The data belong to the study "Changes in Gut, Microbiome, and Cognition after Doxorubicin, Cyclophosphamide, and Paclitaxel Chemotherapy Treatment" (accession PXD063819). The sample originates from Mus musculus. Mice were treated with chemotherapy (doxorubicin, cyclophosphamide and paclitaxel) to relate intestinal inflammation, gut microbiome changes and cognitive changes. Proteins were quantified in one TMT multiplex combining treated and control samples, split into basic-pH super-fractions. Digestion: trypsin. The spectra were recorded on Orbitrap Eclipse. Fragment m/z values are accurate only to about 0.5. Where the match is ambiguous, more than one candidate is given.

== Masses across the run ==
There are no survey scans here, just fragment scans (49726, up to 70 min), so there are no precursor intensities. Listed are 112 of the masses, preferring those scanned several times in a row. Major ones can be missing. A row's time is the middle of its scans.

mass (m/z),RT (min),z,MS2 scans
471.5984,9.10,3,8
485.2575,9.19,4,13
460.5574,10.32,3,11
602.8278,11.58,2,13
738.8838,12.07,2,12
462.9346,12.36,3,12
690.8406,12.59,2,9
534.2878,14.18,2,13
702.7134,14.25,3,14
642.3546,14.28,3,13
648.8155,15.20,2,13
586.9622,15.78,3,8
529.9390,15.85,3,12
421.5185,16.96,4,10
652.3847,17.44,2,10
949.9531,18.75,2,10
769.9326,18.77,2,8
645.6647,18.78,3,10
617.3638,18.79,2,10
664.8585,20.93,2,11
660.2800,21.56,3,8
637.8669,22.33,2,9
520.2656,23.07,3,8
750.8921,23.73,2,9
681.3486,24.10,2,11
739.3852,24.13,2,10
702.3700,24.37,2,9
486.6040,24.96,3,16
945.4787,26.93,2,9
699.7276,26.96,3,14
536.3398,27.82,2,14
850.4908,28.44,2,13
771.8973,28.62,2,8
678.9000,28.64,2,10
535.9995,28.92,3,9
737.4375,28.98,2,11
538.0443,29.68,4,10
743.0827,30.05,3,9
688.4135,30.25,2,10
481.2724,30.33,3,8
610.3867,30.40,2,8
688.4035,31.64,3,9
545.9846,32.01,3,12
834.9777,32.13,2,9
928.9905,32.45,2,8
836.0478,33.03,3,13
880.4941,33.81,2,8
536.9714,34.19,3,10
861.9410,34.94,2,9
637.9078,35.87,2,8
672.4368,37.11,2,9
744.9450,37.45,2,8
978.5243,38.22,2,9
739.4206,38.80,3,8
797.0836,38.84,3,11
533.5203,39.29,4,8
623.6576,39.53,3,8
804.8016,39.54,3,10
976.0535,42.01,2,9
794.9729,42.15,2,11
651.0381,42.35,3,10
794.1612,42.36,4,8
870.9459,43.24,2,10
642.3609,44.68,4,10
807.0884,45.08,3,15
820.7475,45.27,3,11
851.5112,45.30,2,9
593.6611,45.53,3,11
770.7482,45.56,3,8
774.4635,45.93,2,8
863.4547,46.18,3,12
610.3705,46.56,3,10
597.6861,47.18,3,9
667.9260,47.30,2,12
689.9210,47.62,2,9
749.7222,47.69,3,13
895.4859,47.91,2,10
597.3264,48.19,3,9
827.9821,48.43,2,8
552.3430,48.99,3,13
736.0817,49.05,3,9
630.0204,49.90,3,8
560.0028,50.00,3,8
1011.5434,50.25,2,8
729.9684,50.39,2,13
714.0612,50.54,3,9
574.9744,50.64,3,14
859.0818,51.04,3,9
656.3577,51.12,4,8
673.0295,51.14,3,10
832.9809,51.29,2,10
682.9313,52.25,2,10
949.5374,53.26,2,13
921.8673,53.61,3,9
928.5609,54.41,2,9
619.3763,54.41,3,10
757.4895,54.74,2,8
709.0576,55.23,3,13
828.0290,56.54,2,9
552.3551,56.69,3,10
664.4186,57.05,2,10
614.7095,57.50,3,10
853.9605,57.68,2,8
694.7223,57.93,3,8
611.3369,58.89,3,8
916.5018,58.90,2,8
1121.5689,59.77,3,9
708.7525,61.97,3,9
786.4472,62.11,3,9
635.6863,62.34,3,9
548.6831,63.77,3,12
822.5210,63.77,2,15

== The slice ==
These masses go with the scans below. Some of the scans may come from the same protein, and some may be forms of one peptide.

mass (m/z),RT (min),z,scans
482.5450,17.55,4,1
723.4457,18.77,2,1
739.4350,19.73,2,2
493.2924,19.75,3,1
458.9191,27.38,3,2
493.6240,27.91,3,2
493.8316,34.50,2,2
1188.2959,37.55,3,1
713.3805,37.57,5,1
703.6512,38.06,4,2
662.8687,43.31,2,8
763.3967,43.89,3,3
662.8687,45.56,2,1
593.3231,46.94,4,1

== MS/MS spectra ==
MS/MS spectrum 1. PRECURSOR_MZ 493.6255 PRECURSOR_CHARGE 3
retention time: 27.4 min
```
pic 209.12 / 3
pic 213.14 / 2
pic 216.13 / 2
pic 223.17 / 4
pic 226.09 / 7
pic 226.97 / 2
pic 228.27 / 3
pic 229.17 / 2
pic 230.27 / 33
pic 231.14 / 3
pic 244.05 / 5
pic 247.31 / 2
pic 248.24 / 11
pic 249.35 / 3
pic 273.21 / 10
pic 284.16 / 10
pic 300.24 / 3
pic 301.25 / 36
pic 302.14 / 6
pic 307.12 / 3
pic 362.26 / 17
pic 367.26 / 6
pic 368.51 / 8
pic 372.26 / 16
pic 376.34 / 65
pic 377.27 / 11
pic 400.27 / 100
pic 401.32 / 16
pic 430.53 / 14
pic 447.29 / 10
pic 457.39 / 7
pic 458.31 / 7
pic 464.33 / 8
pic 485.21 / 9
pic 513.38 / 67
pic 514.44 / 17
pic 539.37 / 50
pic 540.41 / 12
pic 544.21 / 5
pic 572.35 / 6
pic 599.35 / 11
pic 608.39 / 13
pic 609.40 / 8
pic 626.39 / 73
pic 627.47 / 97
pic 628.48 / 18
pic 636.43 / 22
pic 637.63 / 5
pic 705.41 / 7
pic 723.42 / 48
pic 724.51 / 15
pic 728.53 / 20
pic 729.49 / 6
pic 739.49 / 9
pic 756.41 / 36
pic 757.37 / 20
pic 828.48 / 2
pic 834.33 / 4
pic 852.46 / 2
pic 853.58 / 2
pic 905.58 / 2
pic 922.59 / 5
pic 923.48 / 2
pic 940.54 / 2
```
What each peak is: y1 at 376.34; y2 at 539.37; y3 at 626.39; y4 at 723.42; y4++ at 362.26; y5 at 852.46; b1 at 301.25; b2 at 400.27; b3 at 513.38; b4 at 627.47; b5 at 756.41; b7 at 940.54; y3-H2O at 608.39; y4-H2O at 705.41; b5-NH3 at 739.49; b7-H2O at 922.59; a1 at 273.21; a2 at 372.26; y1 iso1 at 377.27; b2 iso1 at 401.32; b3 iso1 at 514.44; b4 iso1 at 628.48; y4 iso1 at 724.51; b5 iso1 at 757.37
Putative peptide: [+229.1629]-AVINEPSYK[+229.1629]
Match confidence: confident
Not ruled out: none

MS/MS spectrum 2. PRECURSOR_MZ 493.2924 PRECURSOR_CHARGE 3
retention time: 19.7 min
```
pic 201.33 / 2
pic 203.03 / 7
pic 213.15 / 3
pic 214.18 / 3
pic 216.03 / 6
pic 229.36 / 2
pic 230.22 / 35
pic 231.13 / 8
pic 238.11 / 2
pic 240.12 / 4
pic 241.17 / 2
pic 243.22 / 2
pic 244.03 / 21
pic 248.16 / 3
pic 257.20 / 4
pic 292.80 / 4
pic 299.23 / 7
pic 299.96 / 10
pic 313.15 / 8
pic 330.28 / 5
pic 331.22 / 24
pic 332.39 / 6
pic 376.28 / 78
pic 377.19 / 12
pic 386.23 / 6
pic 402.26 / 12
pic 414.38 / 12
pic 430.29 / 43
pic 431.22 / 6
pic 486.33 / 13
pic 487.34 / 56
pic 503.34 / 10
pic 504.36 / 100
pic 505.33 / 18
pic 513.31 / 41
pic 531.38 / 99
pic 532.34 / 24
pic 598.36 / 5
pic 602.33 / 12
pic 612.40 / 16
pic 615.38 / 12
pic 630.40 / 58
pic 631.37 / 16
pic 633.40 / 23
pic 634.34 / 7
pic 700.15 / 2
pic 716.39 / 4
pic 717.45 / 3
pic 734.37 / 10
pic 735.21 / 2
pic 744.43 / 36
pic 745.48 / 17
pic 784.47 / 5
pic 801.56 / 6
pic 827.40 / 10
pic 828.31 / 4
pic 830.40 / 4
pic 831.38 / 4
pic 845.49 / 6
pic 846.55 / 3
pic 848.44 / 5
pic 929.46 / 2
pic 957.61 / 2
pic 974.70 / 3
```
What each peak is: y1 at 376.28; y2 at 504.36; y3 at 633.40; y4 at 734.37; y5 at 848.44; b1 at 331.22; b2 at 430.29; b3 at 531.38; b4 at 630.40; b5 at 744.43; b6 at 845.49; y2-H2O at 486.33; y3-H2O at 615.38; b3-H2O at 513.31; b4-H2O at 612.40; b6-H2O++ at 414.38; a2 at 402.26; a3 at 503.34; y1 iso1 at 377.19; b2 iso1 at 431.22; y2 iso1 at 505.33; b3 iso1 at 532.34; b4 iso1 at 631.37; y3 iso1 at 634.34; y4 iso1 at 735.21; b5 iso1 at 745.48; b6 iso1 at 846.55
Putative peptide: [+229.1629]-TVTVNTEQK[+229.1629]
Match confidence: confident
Not ruled out: none

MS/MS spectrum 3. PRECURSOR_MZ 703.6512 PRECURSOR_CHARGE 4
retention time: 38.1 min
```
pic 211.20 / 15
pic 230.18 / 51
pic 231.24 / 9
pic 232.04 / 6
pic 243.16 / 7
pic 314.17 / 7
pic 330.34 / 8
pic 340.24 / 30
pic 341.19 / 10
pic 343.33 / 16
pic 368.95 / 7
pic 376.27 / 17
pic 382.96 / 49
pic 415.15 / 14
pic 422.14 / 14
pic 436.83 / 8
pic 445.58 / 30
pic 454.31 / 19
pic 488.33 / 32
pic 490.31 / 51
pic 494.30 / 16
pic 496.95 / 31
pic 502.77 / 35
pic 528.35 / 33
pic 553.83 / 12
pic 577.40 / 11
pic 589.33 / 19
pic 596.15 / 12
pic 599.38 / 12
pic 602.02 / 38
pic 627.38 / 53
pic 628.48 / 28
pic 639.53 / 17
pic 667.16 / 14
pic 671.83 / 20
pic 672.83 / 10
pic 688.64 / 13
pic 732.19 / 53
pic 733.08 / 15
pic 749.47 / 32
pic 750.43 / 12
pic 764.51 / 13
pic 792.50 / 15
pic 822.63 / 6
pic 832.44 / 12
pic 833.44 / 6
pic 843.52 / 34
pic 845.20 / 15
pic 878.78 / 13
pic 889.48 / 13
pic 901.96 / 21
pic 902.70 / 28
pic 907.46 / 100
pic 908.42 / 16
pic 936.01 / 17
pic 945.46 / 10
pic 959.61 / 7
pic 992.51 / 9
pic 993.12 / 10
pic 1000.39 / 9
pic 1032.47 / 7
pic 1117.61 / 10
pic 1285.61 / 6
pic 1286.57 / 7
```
What each peak is: y1 at 376.27; y2 at 490.31; y3 at 589.33; y4 at 749.47; b2 at 415.15; b3 at 528.35; b4 at 627.38; b4++ at 314.17; b5 at 764.51; b5++ at 382.96; b7++ at 496.95; b9++ at 732.19; b9+++ at 488.33; b12+++ at 602.02; b14++ at 1032.47; b14+++ at 688.64; a4 at 599.38; b11++ or y10-H2O++ at 845.20; b7 or y6-NH3 at 992.51; b4 iso1 at 628.48; y4 iso1 at 750.43
Putative peptide: [+229.1629]-QGIVHLDLK[+229.1629]PENIM[+15.9949]C[+57.0215]VNK[+229.1629]
Match confidence: confident
Not ruled out: none

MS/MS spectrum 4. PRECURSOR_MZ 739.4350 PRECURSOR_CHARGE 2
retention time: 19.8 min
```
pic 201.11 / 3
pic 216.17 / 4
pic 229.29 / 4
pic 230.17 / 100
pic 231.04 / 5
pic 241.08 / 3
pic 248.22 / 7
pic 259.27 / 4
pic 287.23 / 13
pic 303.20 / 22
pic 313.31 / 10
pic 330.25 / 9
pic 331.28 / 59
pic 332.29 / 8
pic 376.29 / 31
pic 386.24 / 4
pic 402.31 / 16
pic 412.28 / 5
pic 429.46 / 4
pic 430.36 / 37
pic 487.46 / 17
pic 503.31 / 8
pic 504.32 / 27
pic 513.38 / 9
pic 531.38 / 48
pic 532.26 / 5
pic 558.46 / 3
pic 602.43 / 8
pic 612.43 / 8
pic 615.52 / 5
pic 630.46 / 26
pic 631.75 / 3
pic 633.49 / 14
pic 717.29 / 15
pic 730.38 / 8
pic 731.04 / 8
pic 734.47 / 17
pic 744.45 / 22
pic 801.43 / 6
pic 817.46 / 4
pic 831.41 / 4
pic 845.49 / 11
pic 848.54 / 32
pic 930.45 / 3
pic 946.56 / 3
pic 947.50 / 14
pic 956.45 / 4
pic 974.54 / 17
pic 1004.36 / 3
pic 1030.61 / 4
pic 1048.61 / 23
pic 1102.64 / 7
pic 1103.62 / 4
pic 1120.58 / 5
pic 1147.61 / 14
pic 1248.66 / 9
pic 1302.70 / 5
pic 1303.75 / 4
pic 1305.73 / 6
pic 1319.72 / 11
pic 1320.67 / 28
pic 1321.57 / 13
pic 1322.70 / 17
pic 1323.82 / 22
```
The same neutral mass as scan 2, at another charge and at about the same time. The peaks in common include scan 2's b4, b5, b6, y1, y2, y3, y4 and y5.
What each peak is: y1 at 376.29; y2 at 504.32; y3 at 633.49; y4 at 734.47; y5 at 848.54; y6 at 947.50; y7 at 1048.61; y8 at 1147.61; b1 at 331.28; b2 at 430.36; b3 at 531.38; b4 at 630.46; b5 at 744.45; b6 at 845.49; b7 at 974.54; b8 at 1102.64; y3-H2O at 615.52; y5-NH3 at 831.41; y6-NH3 at 930.45; y7-H2O at 1030.61; b2-H2O at 412.28; b3-H2O at 513.38; b4-H2O at 612.43; a1 at 303.20; a2 at 402.31; a3 at 503.31; a4 at 602.43; a6 at 817.46; a7 at 946.56; p-H2O++ at 730.38; b3 iso1 at 532.26; b8 iso1 at 1103.62
Putative peptide: [+229.1629]-TVTVNTEQK[+229.1629]
Match confidence: confident
Not ruled out: none

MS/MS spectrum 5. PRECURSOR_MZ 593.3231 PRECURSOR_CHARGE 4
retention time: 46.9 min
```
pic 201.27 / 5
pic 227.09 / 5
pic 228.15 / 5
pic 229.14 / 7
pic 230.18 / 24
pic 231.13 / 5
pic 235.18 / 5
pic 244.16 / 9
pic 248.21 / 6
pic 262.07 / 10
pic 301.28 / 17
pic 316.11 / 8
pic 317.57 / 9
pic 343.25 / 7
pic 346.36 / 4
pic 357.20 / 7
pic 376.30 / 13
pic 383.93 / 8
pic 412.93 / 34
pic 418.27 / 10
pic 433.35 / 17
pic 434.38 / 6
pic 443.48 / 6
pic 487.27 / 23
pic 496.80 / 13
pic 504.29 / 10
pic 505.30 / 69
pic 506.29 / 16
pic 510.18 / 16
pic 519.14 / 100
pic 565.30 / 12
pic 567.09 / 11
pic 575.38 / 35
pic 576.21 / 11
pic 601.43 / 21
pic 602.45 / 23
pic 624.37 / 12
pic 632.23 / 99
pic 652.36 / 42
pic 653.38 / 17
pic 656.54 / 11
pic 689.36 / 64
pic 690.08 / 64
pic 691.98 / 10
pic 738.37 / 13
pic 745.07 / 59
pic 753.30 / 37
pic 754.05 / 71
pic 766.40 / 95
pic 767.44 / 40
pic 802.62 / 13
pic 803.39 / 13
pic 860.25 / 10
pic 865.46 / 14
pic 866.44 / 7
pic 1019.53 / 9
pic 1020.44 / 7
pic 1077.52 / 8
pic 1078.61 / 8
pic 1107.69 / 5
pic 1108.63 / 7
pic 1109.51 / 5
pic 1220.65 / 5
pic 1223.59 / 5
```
What each peak is: y1 at 376.30; y4++ at 412.93; y6++ at 519.14; y7++ at 575.38; y8++ at 632.23; y9++ at 689.36; y10++ at 753.30; y11++ at 803.39; y12++ at 860.25; b2 at 418.27; b3 at 505.30; b4 at 652.36; b5 at 766.40; b6 at 865.46; b6++ at 433.35; b8 at 1108.63; y6-NH3 at 1019.53; b3-H2O at 487.27; b9-H2O++ at 602.45; a4 at 624.37; a5 at 738.37; b3 iso1 at 506.29; b4 iso1 at 653.38; b5 iso1 at 767.44; b6 iso1 at 866.44; y6-NH3 iso1 at 1020.44; b8 iso1 at 1109.51
Putative peptide: [+229.1629]-STSFNVQDLLPDREYK[+229.1629]
Match confidence: confident
Not ruled out: none

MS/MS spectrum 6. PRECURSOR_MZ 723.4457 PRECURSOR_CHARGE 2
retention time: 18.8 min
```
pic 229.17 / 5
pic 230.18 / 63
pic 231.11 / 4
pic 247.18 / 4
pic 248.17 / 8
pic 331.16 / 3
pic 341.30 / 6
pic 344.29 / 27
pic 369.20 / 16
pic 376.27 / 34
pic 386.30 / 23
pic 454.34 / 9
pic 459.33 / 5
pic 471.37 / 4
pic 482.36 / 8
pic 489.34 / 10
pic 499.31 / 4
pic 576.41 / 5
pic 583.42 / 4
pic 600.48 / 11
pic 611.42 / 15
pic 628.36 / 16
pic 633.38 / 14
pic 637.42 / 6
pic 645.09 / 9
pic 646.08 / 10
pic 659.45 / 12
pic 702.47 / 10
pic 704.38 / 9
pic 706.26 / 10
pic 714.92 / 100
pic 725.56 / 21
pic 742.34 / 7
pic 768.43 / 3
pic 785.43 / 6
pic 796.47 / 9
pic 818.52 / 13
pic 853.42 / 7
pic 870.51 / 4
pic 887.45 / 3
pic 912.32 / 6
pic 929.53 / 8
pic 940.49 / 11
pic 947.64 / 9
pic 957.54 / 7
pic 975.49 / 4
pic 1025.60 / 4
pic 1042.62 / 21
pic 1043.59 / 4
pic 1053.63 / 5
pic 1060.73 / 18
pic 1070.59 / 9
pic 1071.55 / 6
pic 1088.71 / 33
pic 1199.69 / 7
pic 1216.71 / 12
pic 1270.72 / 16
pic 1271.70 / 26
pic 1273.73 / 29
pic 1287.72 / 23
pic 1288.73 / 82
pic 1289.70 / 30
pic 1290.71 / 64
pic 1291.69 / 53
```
What each peak is: y1 at 376.27; y2 at 489.34; y3 at 576.41; y4 at 633.38; y5 at 704.38; y6 at 818.52; y7 at 947.64; y8 at 1060.73; b1 at 386.30; b2 at 499.31; b3 at 628.36; b4 at 742.34; b6 at 870.51; b7 at 957.54; b8 at 1070.59; b2-NH3 at 482.36; b3-NH3 at 611.42; b5-NH3 at 796.47; b6-NH3 at 853.42; b7-NH3 at 940.49; b8-NH3 at 1053.63; a3 at 600.48; a5 at 785.43; y8-H2O or a8 at 1042.62; p-H2O++ at 714.92; b8 iso1 at 1071.55
Putative peptide: [+229.1629]-RLENAGSLK[+229.1629]
Match confidence: confident
Not ruled out: none

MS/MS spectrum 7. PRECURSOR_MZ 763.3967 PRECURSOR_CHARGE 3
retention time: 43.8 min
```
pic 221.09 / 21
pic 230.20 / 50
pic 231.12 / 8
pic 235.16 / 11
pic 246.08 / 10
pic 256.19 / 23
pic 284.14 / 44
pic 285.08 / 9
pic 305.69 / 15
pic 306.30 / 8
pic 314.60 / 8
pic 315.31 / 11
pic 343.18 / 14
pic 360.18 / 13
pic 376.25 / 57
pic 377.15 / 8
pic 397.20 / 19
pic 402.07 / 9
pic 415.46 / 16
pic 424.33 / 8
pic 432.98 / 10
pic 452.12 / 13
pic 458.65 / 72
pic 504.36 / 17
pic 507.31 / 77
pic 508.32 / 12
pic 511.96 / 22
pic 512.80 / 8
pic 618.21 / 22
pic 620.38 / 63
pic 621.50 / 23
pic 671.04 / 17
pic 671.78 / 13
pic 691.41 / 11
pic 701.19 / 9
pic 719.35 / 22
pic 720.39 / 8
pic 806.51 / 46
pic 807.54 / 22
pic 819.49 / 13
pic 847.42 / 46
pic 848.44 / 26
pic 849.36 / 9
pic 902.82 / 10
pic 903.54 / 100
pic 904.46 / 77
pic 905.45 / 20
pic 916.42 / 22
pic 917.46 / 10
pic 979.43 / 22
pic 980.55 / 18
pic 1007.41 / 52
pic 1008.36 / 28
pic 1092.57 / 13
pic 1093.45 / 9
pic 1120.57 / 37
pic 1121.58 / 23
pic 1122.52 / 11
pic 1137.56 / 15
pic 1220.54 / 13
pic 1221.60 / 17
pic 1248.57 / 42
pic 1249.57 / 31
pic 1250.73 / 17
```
What each peak is: y1 at 376.25; y2 at 507.31; y3 at 620.38; y4 at 806.51; y5 at 903.54; y12++ at 916.42; b1 at 343.18; b3 at 618.21; b4 at 719.35; b5 at 847.42; b6 at 1007.41; b7 at 1120.57; b8 at 1248.57; a1 at 315.31; a6 at 979.43; y1 iso1 at 377.15; y2 iso1 at 508.32; y3 iso1 at 621.50; b4 iso1 at 720.39; y4 iso1 at 807.54; b5 iso1 at 848.44; b6 iso1 at 1008.36; b7 iso1 at 1121.58; b8 iso1 at 1249.57
Putative peptide: [+229.1629]-LDC[+57.0215]TQC[+57.0215]LQHPWLMK[+229.1629]
Match confidence: confident
Not ruled out: none

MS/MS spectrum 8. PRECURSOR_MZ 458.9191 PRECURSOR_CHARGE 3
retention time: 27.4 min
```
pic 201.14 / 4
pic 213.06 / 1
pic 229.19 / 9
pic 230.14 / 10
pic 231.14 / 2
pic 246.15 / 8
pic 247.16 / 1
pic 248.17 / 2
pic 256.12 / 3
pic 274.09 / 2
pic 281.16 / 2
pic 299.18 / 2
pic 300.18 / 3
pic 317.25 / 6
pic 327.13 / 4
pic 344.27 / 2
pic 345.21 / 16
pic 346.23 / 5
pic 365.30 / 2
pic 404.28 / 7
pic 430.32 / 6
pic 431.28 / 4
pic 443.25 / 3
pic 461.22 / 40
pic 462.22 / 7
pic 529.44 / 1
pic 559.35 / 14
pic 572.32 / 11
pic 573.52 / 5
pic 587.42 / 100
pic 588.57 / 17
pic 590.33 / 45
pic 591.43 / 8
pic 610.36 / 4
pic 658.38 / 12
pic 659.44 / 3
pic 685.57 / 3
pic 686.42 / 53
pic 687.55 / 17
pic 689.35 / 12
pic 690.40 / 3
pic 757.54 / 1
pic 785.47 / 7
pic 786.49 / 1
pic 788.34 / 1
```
What each peak is: y2 at 246.15; y4 at 404.28; y5 at 461.22; y6 at 590.33; y7 at 689.35; b3 at 587.42; b4 at 686.42; b5 at 785.47; y2-NH3 at 229.19; y3-H2O at 299.18; y3-NH3 at 300.18; y5-H2O at 443.25; y6-H2O at 572.32; a2 at 430.32; a3 at 559.35; a4 at 658.38; b1 or y7++ at 345.21; y5 iso1 at 462.22; b3 iso1 at 588.57; y6 iso1 at 591.43; b4 iso1 at 687.55; y7 iso1 at 690.40; b5 iso1 at 786.49
Putative peptide: [+229.1629]-DLEVVEGSAAR
Match confidence: confident
Not ruled out: none

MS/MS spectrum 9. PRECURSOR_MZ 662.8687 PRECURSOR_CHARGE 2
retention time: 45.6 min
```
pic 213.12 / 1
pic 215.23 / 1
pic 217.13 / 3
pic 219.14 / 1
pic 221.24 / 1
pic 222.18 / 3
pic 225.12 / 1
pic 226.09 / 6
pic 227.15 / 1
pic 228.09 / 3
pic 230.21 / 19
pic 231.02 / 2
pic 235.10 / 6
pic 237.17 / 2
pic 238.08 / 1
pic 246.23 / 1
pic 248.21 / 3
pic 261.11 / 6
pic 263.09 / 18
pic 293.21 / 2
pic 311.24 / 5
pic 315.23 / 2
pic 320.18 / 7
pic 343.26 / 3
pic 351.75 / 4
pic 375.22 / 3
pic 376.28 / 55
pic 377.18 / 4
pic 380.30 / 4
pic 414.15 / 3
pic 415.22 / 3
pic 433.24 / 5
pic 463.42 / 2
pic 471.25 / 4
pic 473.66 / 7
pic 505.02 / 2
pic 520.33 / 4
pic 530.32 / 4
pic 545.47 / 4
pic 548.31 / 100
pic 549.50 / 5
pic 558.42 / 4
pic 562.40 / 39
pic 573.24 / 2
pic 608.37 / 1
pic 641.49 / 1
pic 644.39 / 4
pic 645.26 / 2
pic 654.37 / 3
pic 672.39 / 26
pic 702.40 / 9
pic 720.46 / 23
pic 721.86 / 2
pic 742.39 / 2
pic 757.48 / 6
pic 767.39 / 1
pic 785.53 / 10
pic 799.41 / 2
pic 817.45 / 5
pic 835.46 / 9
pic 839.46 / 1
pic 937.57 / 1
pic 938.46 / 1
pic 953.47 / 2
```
What each peak is: y1 at 376.28; b3 at 562.40; b5 at 720.46; b3-NH3 at 545.47; b5-H2O at 702.40
Putative peptide: [+229.1629]-M[+15.9949]ANGTAGTK[+229.1629]
Match confidence: possible
Not ruled out: none

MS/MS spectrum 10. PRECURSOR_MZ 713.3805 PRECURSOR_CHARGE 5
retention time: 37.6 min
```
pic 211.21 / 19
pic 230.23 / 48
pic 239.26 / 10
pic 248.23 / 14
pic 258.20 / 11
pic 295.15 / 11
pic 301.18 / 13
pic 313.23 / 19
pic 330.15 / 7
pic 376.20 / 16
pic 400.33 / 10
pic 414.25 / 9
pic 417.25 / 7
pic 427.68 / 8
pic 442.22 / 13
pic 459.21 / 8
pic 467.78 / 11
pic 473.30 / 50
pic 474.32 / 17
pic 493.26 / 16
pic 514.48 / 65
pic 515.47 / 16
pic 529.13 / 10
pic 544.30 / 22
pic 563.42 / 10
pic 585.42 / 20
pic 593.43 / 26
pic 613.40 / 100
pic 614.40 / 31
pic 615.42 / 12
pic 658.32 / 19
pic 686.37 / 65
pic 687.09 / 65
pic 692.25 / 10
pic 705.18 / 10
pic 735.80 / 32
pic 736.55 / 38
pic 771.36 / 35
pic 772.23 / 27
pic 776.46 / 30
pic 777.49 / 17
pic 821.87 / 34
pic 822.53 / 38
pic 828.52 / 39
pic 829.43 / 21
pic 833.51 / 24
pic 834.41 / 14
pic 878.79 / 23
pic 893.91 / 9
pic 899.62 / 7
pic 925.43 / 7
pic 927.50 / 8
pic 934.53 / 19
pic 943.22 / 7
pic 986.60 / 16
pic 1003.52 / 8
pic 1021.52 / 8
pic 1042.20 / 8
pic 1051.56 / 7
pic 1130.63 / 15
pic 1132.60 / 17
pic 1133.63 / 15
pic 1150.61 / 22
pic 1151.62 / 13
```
What each peak is: y1 at 376.20; y2 at 473.30; y5 at 828.52; y6++ at 593.43; y8++ at 686.37; y12++ at 878.79; y13++ at 943.22; y14++ at 986.60; y15++ at 1051.56; b1 at 301.18; b2 at 400.33; b4 at 613.40; b5 at 776.46; b6 at 833.51; b6++ at 417.25; b7 at 934.53; b8 at 1021.52; b9 at 1150.61; y15-H2O++ at 1042.20; b8-H2O at 1003.52; b9-H2O at 1132.60; a4 or y3-NH3 at 585.42; y14+++ or y7++ at 658.32; y2 iso1 at 474.32; b4 iso1 at 614.40; b5 iso1 at 777.49; y5 iso1 at 829.43; b6 iso1 at 834.41; b9-H2O iso1 at 1133.63; b9 iso1 at 1151.62
Putative peptide: [+229.1629]-AVNVYGTSEPSQESELTAVGEK[+229.1629]PEEPK[+229.1629]
Match confidence: confident
Not ruled out: none

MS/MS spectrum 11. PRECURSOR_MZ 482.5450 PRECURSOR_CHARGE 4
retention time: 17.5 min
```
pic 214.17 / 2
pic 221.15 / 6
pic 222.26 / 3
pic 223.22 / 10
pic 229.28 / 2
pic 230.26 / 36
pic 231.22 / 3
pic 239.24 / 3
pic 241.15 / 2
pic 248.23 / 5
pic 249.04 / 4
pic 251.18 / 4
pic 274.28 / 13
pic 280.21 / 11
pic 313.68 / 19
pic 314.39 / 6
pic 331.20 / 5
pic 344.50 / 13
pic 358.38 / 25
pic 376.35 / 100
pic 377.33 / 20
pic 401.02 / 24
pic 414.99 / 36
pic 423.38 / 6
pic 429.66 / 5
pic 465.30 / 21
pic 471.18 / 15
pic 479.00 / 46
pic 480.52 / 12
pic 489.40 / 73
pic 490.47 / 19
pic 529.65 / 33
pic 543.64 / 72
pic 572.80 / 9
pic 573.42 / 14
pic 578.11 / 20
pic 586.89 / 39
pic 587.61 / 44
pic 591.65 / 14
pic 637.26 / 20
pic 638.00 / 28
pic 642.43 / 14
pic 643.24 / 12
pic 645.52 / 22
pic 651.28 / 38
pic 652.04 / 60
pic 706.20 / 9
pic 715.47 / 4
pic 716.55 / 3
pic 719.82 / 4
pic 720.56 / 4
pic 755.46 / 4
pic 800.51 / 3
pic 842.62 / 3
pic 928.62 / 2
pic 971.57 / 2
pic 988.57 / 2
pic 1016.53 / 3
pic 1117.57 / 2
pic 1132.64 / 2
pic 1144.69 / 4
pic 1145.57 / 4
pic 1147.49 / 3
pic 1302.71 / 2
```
What each peak is: y1 at 376.35; y2 at 489.40; y3++ at 313.68; y4 at 755.46; y5 at 842.62; y6 at 971.57; b1 at 587.61; b2 at 715.47; b3++ at 414.99; b4++ at 479.00; b5++ at 543.64; b6++ at 586.89; b7++ at 651.28; b8+++ at 480.52; b6-H2O++ at 578.11; b7-H2O++ at 642.43; a3 at 800.51; b2++ or y1-H2O at 358.38; y1 iso1 at 377.33; y2 iso1 at 490.47
Putative peptide: [+229.1629]-K[+229.1629]QIQESEHIK[+229.1629]
Match confidence: confident
Not ruled out: none

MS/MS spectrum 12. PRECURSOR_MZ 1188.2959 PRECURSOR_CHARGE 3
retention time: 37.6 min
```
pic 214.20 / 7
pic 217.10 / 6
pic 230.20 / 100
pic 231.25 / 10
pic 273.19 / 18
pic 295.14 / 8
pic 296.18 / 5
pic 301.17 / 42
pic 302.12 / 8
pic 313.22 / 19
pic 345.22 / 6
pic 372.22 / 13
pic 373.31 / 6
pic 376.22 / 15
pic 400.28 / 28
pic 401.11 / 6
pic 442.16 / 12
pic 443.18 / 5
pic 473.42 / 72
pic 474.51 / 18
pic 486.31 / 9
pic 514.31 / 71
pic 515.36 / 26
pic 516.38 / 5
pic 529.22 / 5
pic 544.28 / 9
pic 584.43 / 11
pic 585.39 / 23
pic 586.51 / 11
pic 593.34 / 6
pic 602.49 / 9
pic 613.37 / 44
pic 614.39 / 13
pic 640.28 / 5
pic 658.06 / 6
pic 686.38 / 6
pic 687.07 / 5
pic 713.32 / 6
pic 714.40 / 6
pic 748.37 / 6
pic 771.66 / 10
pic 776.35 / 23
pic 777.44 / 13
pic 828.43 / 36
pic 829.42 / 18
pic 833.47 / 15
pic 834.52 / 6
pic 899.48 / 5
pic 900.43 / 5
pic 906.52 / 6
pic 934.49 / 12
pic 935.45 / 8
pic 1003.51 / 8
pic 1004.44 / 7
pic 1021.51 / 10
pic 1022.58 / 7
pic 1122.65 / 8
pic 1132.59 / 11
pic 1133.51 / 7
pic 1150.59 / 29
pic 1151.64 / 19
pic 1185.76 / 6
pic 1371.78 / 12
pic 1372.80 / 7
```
Same neutral mass as scan 10, in a different charge state and at about the same time. Shared peaks include that scan's b7, b8, b9, y1, y2, y5, y6++ and y8++.
What each peak is: y1 at 376.22; y2 at 473.42; y3 at 602.49; y5 at 828.43; y6 at 1185.76; y6++ at 593.34; y8 at 1371.78; y8++ at 686.38; y10++ at 771.66; b1 at 301.17; b2 at 400.28; b3 at 514.31; b4 at 613.37; b5 at 776.35; b6 at 833.47; b7 at 934.49; b8 at 1021.51; b9 at 1150.59; y4-H2O at 713.32; y4-NH3 at 714.40; b8-H2O at 1003.51; b9-H2O at 1132.59; a1 at 273.19; a2 at 372.22; a3 at 486.31; a7 at 906.52; a9 at 1122.65; y3-H2O or y6-H2O++ at 584.43; a4 or y3-NH3 at 585.39; b2 iso1 at 401.11; y2 iso1 at 474.51; b3 iso1 at 515.36; b4 iso1 at 614.39; b5 iso1 at 777.44; y5 iso1 at 829.42; b6 iso1 at 834.52; b7 iso1 at 935.45; b8 iso1 at 1022.58; b9 iso1 at 1151.64; y8 iso1 at 1372.80
Putative peptide: [+229.1629]-AVNVYGTSEPSQESELTAVGEK[+229.1629]PEEPK[+229.1629]
Match confidence: confident
Not ruled out: none

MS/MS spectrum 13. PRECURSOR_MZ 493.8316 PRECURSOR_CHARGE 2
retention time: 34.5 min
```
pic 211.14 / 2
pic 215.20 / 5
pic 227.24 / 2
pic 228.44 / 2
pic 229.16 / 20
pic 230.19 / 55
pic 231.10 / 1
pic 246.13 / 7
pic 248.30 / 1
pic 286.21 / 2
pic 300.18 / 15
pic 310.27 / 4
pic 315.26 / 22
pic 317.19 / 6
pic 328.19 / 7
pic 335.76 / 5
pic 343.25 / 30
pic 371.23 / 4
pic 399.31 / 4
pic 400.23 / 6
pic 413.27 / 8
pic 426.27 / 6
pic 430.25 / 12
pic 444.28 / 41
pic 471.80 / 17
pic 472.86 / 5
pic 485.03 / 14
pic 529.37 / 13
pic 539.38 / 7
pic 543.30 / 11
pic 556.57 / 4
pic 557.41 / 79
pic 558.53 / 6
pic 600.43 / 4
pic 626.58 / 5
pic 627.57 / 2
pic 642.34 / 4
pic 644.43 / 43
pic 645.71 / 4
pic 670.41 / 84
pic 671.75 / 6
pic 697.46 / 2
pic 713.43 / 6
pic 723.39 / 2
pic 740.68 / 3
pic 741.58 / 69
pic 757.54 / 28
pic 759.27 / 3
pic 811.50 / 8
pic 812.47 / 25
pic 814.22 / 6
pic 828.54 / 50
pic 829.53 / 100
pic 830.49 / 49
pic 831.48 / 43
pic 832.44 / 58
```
What each peak is: y2 at 246.13; y3 at 317.19; y4 at 430.25; y5 at 543.30; y6 at 644.43; b1 at 343.25; b2 at 444.28; b3 at 557.41; b4 at 670.41; b5 at 741.58; b6 at 812.47; y2-NH3 at 229.16; y3-NH3 at 300.18; y4-NH3 at 413.27; b2-H2O at 426.27; b3-H2O at 539.38; a1 at 315.26; a3 at 529.37; p-H2O++ at 485.03; b3 iso1 at 558.53
Putative peptide: [+229.1629]-LTILAAR
Match confidence: confident
Not ruled out: none

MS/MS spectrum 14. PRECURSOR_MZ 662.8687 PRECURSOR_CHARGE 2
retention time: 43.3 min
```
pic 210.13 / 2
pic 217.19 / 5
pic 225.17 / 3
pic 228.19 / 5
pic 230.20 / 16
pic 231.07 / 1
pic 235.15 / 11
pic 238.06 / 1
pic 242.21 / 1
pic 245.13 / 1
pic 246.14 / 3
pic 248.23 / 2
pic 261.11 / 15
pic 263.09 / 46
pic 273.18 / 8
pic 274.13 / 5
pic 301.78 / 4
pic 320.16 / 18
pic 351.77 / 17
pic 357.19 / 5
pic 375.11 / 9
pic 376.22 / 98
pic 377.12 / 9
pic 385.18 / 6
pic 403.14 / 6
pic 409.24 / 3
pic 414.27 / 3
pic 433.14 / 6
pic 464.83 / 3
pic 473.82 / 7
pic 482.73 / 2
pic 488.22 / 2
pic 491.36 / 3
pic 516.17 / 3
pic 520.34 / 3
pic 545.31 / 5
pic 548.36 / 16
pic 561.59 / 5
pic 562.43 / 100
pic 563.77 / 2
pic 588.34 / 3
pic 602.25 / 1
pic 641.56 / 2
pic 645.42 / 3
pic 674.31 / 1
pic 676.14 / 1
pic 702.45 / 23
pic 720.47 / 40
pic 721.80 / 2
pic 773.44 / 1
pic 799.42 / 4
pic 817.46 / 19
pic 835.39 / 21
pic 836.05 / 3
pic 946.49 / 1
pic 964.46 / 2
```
What each peak is: y1 at 376.22; b3 at 562.43; b5 at 720.47; y4-NH3 at 588.34; b3-NH3 at 545.31; b5-H2O at 702.45
Putative peptide: [+229.1629]-M[+15.9949]ANGTAGTK[+229.1629]
Match confidence: probable
Not ruled out: none

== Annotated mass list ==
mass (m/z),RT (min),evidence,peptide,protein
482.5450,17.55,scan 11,[+229.1629]-K[+229.1629]QIQESEHIK[+229.1629],Mylk
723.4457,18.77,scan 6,[+229.1629]-RLENAGSLK[+229.1629],Mylk
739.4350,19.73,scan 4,[+229.1629]-TVTVNTEQK[+229.1629],Mylk
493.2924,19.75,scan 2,[+229.1629]-TVTVNTEQK[+229.1629],Mylk
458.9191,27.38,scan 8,[+229.1629]-DLEVVEGSAAR,Mylk
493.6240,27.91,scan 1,[+229.1629]-AVINEPSYK[+229.1629],Ugt2a3
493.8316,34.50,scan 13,[+229.1629]-LTILAAR,Mylk
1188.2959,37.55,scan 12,[+229.1629]-AVNVYGTSEPSQESELTAVGEK[+229.1629]PEEPK[+229.1629],Mylk
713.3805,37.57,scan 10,[+229.1629]-AVNVYGTSEPSQESELTAVGEK[+229.1629]PEEPK[+229.1629],Mylk
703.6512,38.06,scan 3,[+229.1629]-QGIVHLDLK[+229.1629]PENIM[+15.9949]C[+57.0215]VNK[+229.1629],Mylk
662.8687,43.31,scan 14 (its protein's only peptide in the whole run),[+229.1629]-M[+15.9949]ANGTAGTK[+229.1629],Abl2 (rests on one peptide)
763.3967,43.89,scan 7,[+229.1629]-LDC[+57.0215]TQC[+57.0215]LQHPWLMK[+229.1629],Mylk
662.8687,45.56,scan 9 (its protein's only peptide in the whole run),[+229.1629]-M[+15.9949]ANGTAGTK[+229.1629] (uncertain),"Abl2, if the peptide is right (rests on one peptide)"
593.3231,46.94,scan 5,[+229.1629]-STSFNVQDLLPDREYK[+229.1629],Mylk

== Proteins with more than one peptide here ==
- Scans 2, 3, 4, 5, 6, 7, 8, 10, 11, 12 and 13: 9 peptides of Myosin light chain kinase, smooth muscle (Mylk, Q6PDN3). These scans cover residues 1298-1307, 1317-1323, 1408-1423, 1428-1454, 1473-1481, 1601-1618, 1633-1641, 1730-1743 and 1839-1849 of its 1941 residues.